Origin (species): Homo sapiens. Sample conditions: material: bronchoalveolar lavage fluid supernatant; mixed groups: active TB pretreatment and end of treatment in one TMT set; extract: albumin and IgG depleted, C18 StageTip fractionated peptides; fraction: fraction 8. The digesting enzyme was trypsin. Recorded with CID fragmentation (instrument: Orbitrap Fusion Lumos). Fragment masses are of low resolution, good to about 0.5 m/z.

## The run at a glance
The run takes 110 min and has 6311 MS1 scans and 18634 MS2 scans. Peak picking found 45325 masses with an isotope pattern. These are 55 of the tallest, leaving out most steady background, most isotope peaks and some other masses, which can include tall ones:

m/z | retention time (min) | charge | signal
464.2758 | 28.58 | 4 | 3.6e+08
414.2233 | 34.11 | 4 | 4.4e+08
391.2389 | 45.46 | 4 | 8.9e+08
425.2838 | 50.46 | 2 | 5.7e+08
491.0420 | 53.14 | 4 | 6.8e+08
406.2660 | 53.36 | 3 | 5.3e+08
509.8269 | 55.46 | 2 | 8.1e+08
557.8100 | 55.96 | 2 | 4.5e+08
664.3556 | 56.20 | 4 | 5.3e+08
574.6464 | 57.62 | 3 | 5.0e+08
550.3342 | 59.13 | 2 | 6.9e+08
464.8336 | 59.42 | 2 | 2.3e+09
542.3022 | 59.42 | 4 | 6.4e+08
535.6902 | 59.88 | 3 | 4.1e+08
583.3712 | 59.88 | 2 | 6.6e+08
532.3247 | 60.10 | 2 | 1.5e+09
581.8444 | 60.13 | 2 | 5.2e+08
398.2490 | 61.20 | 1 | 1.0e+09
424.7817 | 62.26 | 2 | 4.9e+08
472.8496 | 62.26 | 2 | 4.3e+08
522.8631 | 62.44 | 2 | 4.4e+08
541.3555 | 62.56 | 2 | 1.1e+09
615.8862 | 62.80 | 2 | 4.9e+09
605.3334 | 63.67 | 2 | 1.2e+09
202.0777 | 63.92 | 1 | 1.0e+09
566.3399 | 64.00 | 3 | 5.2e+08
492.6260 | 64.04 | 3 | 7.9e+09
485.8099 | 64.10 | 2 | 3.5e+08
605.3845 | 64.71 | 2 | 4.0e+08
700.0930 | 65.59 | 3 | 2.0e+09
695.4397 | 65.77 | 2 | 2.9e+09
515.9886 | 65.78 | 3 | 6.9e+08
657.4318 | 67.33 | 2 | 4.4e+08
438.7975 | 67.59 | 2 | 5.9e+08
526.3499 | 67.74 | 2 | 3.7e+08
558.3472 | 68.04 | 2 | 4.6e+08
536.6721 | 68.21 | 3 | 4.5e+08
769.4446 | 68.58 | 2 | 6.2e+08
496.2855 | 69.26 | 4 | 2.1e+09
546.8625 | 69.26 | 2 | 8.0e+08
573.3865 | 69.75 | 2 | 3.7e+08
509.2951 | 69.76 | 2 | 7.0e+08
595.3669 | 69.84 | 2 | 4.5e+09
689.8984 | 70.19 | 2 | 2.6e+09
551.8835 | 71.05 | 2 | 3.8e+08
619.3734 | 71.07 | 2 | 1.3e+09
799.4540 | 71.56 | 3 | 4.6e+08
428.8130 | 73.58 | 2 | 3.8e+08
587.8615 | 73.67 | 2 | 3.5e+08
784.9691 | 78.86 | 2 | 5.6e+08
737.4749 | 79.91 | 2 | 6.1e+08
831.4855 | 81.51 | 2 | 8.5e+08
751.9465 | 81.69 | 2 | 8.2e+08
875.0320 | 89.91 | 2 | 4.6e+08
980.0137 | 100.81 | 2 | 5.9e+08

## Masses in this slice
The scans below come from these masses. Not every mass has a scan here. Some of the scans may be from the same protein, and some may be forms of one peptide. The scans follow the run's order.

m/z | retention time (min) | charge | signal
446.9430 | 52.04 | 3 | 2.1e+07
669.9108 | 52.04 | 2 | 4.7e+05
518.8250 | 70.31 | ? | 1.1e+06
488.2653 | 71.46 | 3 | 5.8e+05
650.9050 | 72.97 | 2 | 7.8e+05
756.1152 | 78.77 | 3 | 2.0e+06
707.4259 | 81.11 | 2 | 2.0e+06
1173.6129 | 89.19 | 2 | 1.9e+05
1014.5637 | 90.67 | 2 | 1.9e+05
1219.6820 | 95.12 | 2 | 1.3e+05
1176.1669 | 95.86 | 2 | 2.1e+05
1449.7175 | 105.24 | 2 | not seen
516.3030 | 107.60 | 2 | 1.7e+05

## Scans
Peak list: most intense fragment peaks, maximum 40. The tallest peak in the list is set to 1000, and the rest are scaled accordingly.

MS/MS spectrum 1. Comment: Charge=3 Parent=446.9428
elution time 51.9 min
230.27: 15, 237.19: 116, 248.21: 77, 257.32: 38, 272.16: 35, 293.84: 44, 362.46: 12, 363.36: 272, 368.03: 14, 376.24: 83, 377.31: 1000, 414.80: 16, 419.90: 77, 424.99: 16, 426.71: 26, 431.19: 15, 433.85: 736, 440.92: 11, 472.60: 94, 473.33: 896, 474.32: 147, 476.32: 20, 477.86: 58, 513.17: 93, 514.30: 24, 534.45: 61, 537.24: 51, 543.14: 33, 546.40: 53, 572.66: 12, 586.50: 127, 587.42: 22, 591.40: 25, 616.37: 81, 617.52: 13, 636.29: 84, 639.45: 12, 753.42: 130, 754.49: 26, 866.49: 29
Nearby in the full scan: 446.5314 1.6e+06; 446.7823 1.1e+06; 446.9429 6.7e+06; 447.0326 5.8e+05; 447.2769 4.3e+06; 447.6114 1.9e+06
Fragment matches:
- y1, 376.24
- y2, 473.33
- y2++, 237.19
- y3, 586.50
- y3++, 293.84
- y5++, 426.71
- b4, 616.37
- b5, 753.42
- b5++, 377.31
- b6, 866.49
- b6++, 433.85
- y2 M+1, 474.32
- y3 M+1, 587.42
- b4 M+1, 617.52
- b5 M+1, 754.49
Sequence: [TMT6plex]-SLGEHLPK[TMT6plex]
ID confidence: almost certain, 98%
Lower-ranked matches: none
Protein: Lymphocyte cytosolic protein 2 (LCP2, Q13094)

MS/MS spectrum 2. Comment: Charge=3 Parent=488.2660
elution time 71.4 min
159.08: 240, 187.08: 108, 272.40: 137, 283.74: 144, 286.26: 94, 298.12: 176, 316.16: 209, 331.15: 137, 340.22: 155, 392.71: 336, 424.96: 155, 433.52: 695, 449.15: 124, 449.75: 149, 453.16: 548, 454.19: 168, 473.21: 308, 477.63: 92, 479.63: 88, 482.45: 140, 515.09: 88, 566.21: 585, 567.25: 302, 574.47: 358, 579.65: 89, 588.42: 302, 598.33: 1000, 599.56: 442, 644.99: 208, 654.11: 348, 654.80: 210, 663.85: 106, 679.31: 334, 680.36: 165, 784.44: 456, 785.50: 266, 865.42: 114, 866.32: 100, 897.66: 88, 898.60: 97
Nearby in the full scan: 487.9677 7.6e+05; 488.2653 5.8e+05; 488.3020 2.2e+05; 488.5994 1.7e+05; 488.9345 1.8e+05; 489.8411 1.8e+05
Fragment matches:
- y2, 316.16
- y3, 453.16
- y4, 566.21
- y4++, 283.74
- y5, 679.31
- y5++, 340.22
- y6, 865.42
- y6++, 433.52
- b1, 331.15
- b4, 598.33
- b5, 784.44
- b5++, 392.71
- b6, 897.66
- b6++, 449.75
- b8++, 574.47
- b9++, 654.11
- y2-H2O, 298.12
- precursor-H2O+++, 482.45
- imm W, 159.08
- y3 M+1, 454.19
- y5 M+1, 680.36
- b5 M+1, 785.50
Sequence: [TMT6plex]-TPGIWLLHC[Carbamidomethyl]H
ID confidence: almost certain, 99%
Lower-ranked matches: none
Protein: Ceruloplasmin (CP, P00450)

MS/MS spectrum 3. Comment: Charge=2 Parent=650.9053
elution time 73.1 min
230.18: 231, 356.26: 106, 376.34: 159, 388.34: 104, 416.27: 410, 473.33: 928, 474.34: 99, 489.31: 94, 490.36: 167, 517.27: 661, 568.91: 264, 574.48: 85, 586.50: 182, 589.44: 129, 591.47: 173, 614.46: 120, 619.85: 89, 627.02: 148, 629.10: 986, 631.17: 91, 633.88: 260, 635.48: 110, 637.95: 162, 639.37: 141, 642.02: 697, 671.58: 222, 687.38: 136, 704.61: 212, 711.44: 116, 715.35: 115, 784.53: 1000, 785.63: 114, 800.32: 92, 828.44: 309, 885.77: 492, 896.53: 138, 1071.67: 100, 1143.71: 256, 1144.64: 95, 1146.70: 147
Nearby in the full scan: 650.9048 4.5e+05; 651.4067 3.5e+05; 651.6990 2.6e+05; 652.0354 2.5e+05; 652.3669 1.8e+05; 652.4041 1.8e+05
Fragment matches:
- y1, 376.34
- y2, 473.33
- y3, 586.50
- y4, 687.38
- y5, 784.53
- y6, 885.77
- b1, 416.27
- b2, 517.27
- b3, 614.46
- b4, 715.35
- b5, 828.44
- a1, 388.34
- a2, 489.31
- precursor-H2O++, 642.02
- y2 M+1, 474.34
- y5 M+1, 785.63
Sequence: [TMT6plex]-WTPTLPK[TMT6plex]
ID confidence: almost certain, 99%
Lower-ranked matches: none
Protein: Radial spoke head 1 homolog (RSPH1, Q8WYR4)

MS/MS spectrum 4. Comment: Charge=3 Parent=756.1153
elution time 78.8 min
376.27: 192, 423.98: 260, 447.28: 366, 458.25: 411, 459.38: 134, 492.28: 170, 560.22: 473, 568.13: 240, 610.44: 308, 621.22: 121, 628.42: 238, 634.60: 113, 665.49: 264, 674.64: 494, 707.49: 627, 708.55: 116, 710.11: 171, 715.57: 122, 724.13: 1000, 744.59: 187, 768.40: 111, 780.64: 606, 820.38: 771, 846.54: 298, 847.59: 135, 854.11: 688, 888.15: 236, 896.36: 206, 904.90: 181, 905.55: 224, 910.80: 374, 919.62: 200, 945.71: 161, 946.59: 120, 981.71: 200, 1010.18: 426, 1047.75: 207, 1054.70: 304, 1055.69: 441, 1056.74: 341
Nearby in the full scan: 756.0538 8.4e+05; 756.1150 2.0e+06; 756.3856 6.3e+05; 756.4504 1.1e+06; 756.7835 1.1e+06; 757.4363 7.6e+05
Fragment matches:
- y1, 376.27
- y2, 447.28
- y4, 707.49
- y6, 919.62
- y7, 1047.75
- y14++, 904.90
- b2, 458.25
- b4, 628.42
- b9++, 610.44
- b10++, 674.64
- b11++, 724.13
- b12++, 780.64
- b13++, 854.11
- b14++, 910.80
- y9-H2O++, 634.60
- b10-H2O++, 665.49
- b8++ or y3, 560.22
- y12++ or y5, 820.38
- b2 M+1, 459.38
- y4 M+1, 708.55
Sequence: [TMT6plex]-IN[Deamidated]GIPQQHTQVLFIAK[TMT6plex]
ID confidence: highly likely, 95%
Lower-ranked matches: none
Protein: Cell adhesion molecule CEACAM5 (CEACAM5, P06731)

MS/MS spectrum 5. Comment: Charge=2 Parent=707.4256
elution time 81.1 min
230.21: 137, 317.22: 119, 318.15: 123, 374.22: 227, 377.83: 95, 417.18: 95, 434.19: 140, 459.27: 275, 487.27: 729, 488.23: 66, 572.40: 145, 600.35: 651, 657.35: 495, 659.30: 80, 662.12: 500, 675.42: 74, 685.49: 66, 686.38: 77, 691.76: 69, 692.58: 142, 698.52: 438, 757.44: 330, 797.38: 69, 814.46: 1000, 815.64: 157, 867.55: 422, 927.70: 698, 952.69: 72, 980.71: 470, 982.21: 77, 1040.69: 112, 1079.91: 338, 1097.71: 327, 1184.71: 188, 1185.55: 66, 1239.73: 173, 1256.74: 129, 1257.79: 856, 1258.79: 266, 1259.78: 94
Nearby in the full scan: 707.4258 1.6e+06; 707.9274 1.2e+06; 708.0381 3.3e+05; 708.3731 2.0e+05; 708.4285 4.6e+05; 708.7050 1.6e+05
Fragment matches:
- y3, 434.19
- y6, 757.44
- y7, 814.46
- y8, 927.70
- y9, 1040.69
- y10, 1097.71
- b1, 317.22
- b2, 374.22
- b3, 487.27
- b4, 600.35
- b5, 657.35
- b7, 867.55
- b8, 980.71
- b10, 1239.73
- y2-NH3, 318.15
- y3-NH3, 417.18
- y7-NH3, 797.38
- a3, 459.27
- a4, 572.40
- a8, 952.69
- precursor-H2O++, 698.52
- b3 M+1, 488.23
- y7 M+1, 815.64
Sequence: [TMT6plex]-SGLIGPLIVC[Carbamidomethyl]R
ID confidence: almost certain, 99%
Lower-ranked matches: none
Protein: Ceruloplasmin (CP, P00450)

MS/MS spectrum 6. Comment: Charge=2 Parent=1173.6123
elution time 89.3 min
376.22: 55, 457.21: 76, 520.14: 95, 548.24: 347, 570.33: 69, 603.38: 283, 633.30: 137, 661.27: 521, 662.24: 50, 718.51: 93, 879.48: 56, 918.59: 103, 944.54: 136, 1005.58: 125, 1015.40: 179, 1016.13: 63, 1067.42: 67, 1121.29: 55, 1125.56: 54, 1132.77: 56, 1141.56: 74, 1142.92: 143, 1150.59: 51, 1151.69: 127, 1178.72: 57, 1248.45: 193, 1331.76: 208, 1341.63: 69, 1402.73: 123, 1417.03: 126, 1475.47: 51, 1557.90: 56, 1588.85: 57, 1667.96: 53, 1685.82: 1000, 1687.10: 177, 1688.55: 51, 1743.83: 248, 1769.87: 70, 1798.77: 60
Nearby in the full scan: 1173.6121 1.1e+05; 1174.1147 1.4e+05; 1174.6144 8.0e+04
Fragment matches:
- y1, 376.22
- y3, 603.38
- y4, 718.51
- y6, 918.59
- y7, 1005.58
- y9, 1331.76
- y10, 1402.73
- y11, 1588.85
- y12, 1685.82
- b3, 548.24
- b4, 661.27
- b6, 944.54
- b8, 1178.72
- b9, 1341.63
- b13, 1743.83
- y2-H2O, 457.21
- y8-NH3, 1151.69
- y12-H2O, 1667.96
- a3, 520.14
- a4, 633.30
- b7 or y15++, 1015.40
- b4 M+1, 662.24
Sequence: [TMT6plex]-SAC[Carbamidomethyl]IPWAYYSTVDQVK[TMT6plex]
ID confidence: almost certain, 99%
Lower-ranked matches: none
Protein: Ceruloplasmin (CP, P00450)

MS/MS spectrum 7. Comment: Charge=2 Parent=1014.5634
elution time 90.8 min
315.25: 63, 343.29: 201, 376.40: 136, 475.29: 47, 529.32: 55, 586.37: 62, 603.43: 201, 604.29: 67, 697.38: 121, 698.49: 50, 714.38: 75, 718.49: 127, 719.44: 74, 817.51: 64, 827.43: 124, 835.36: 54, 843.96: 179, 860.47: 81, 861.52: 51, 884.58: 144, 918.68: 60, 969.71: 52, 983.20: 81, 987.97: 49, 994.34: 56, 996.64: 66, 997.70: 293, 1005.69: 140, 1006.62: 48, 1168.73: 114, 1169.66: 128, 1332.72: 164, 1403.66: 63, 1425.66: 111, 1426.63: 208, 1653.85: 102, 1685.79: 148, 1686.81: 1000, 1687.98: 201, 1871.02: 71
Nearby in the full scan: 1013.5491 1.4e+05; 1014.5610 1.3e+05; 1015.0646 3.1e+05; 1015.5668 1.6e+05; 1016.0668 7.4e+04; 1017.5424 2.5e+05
Against scan 6, the neutral mass is about 318.10 Da lighter. Recurring here: scan 6's y1, y3, y4, y6 and y12. Shifted by that mass: that scan's b4 to 343.29 (b1 here), b8 to 860.47 (b5 here), b13 to 1425.66 (b10 here).
Fragment matches:
- y1, 376.40
- y2, 475.29
- y3, 603.43
- y4, 718.49
- y5, 817.51
- y6, 918.68
- y8, 1168.73
- y12, 1685.79
- b1, 343.29
- b4, 697.38
- b5, 860.47
- b10, 1425.66
- y3-NH3, 586.37
- a1, 315.25
- y3 M+1, 604.29
- b4 M+1, 698.49
- y4 M+1, 719.44
- b5 M+1, 861.52
Sequence: [TMT6plex]-IPWAYYSTVDQVK[TMT6plex]
ID confidence: almost certain, 99%
Lower-ranked matches: none
Protein: Ceruloplasmin (CP, P00450)

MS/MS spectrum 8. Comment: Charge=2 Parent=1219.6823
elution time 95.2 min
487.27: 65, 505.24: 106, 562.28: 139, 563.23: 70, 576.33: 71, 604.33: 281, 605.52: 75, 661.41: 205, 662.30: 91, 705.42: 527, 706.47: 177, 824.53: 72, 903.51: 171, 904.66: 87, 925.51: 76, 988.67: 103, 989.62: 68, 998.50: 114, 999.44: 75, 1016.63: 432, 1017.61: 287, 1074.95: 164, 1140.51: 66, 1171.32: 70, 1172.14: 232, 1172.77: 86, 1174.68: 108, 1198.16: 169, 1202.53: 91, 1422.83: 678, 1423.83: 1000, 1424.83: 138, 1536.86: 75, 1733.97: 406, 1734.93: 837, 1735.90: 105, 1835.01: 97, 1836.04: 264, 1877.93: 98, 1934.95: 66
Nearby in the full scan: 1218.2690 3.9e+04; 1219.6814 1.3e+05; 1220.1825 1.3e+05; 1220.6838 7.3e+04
Fragment matches:
- y2, 562.28
- y3, 661.41
- y4, 824.53
- y5, 925.51
- y10, 1422.83
- y13, 1733.97
- y14, 1835.01
- b3, 505.24
- b4, 604.33
- b5, 705.42
- b7, 903.51
- b8, 1016.63
- b3-H2O, 487.27
- b8-H2O, 998.50
- a4, 576.33
- a8, 988.67
- b4 M+1, 605.52
- y3 M+1, 662.30
- b5 M+1, 706.47
- b7 M+1, 904.66
- b8-H2O M+1, 999.44
- b8 M+1, 1017.61
Sequence: [TMT6plex]-SSTVTPTLPGETLTYVWK[TMT6plex]
ID confidence: almost certain, 99%
Lower-ranked matches: none
Protein: Ceruloplasmin (CP, P00450)

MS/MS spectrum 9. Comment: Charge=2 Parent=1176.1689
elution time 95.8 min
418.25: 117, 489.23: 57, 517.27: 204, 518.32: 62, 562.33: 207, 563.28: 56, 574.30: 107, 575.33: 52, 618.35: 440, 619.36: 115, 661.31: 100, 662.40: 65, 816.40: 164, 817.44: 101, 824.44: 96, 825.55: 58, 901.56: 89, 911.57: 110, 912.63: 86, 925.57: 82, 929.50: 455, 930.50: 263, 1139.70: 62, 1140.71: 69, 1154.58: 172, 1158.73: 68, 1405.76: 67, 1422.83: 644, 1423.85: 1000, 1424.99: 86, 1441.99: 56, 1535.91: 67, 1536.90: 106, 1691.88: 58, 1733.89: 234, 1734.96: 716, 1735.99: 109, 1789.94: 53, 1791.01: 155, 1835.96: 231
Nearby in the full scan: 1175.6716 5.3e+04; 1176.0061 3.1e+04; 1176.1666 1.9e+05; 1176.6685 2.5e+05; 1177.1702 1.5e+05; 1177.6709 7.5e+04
Compared with scan 8, this peptide measures about 87.03 Da lighter. Shared peaks include scan 8's y2, y3, y4, y5, y10 and y13. Moved by the same mass: that scan's b3 to 418.25 (b2 here), b4 to 517.27 (b3 here), b5 to 618.35 (b4 here), b7 to 816.40 (b6 here), b8 to 929.50 (b7 here).
Fragment matches:
- y2, 562.33
- y3, 661.31
- y4, 824.44
- y5, 925.57
- y7, 1139.70
- y10, 1422.83
- y11, 1535.91
- y13, 1733.89
- b2, 418.25
- b3, 517.27
- b4, 618.35
- b6, 816.40
- b7, 929.50
- b15, 1789.94
- y10-NH3, 1405.76
- b7-H2O, 911.57
- a3, 489.23
- a7, 901.56
- b3 M+1, 518.32
- y2 M+1, 563.28
- b4 M+1, 619.36
- b6 M+1, 817.44
- y4 M+1, 825.55
- b7 M+1, 930.50
Sequence: [TMT6plex]-STVTPTLPGETLTYVWK[TMT6plex]
ID confidence: almost certain, 99%
Lower-ranked matches: none
Protein: Ceruloplasmin (CP, P00450)

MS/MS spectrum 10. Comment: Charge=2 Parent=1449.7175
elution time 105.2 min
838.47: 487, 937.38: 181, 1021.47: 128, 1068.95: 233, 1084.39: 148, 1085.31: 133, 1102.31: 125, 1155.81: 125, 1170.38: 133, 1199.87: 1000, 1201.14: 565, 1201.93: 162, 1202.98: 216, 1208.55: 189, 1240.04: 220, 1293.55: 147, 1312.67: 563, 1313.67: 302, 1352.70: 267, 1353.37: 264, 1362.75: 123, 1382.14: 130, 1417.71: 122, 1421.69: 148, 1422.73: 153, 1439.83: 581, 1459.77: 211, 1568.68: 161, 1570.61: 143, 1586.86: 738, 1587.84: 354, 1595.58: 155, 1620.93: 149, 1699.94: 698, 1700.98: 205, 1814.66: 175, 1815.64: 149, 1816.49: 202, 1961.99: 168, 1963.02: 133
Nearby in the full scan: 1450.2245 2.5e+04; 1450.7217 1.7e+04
Fragment matches:
- y8, 1021.47
- y12, 1439.83
- y13, 1586.86
- y14, 1699.94
- y16, 1961.99
- b6, 838.47
- b10, 1312.67
- b11, 1459.77
- y12-H2O, 1421.69
- y12-NH3, 1422.73
- b10 M+1, 1313.67
- y13 M+1, 1587.84
- y14 M+1, 1700.98
- y16 M+1, 1963.02
Sequence: [TMT6plex]-GVYSSDVFDIFPGTYQTLEMFPR
ID confidence: highly likely, 90%
Lower-ranked matches: none
Protein: Ceruloplasmin (CP, P00450)

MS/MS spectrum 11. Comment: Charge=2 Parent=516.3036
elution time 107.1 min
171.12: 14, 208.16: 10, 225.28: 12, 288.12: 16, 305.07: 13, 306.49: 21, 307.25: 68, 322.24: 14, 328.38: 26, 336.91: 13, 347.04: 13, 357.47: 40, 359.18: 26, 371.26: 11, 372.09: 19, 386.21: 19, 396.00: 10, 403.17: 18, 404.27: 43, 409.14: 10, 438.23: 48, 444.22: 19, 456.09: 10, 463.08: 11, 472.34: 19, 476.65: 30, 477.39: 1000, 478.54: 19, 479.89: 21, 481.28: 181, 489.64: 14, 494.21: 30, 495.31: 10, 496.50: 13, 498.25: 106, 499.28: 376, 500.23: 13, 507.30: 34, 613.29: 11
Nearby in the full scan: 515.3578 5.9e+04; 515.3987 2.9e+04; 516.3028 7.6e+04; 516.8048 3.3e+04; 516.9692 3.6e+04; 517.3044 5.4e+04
Fragment matches: -
Sequence: unidentified

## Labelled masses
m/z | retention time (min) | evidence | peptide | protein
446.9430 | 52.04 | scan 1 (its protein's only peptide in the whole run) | [TMT6plex]-SLGEHLPK[TMT6plex] | LCP2 (rests on one peptide)
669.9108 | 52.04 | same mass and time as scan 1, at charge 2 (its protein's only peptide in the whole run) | [TMT6plex]-SLGEHLPK[TMT6plex] | LCP2 (rests on one peptide)
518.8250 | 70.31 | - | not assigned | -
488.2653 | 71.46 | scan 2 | [TMT6plex]-TPGIWLLHC[Carbamidomethyl]H | CP
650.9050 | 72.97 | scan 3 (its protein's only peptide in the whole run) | [TMT6plex]-WTPTLPK[TMT6plex] | RSPH1 (rests on one peptide)
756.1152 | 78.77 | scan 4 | [TMT6plex]-IN[Deamidated]GIPQQHTQVLFIAK[TMT6plex] | CEACAM5
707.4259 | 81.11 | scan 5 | [TMT6plex]-SGLIGPLIVC[Carbamidomethyl]R | CP
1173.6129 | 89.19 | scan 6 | [TMT6plex]-SAC[Carbamidomethyl]IPWAYYSTVDQVK[TMT6plex] | CP
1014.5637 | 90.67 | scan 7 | [TMT6plex]-IPWAYYSTVDQVK[TMT6plex] | CP
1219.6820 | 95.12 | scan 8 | [TMT6plex]-SSTVTPTLPGETLTYVWK[TMT6plex] | CP
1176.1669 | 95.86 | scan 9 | [TMT6plex]-STVTPTLPGETLTYVWK[TMT6plex] | CP
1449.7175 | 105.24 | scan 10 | [TMT6plex]-GVYSSDVFDIFPGTYQTLEMFPR | CP
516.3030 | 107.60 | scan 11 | not assigned | -

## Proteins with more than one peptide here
- Scans 2, 5, 6, 7, 8, 9 and 10: 7 peptides of Ceruloplasmin (CP, P00450). These scans cover residues 843-860, 872-887, 891-901 and 1009-1041 of its 1065 residues.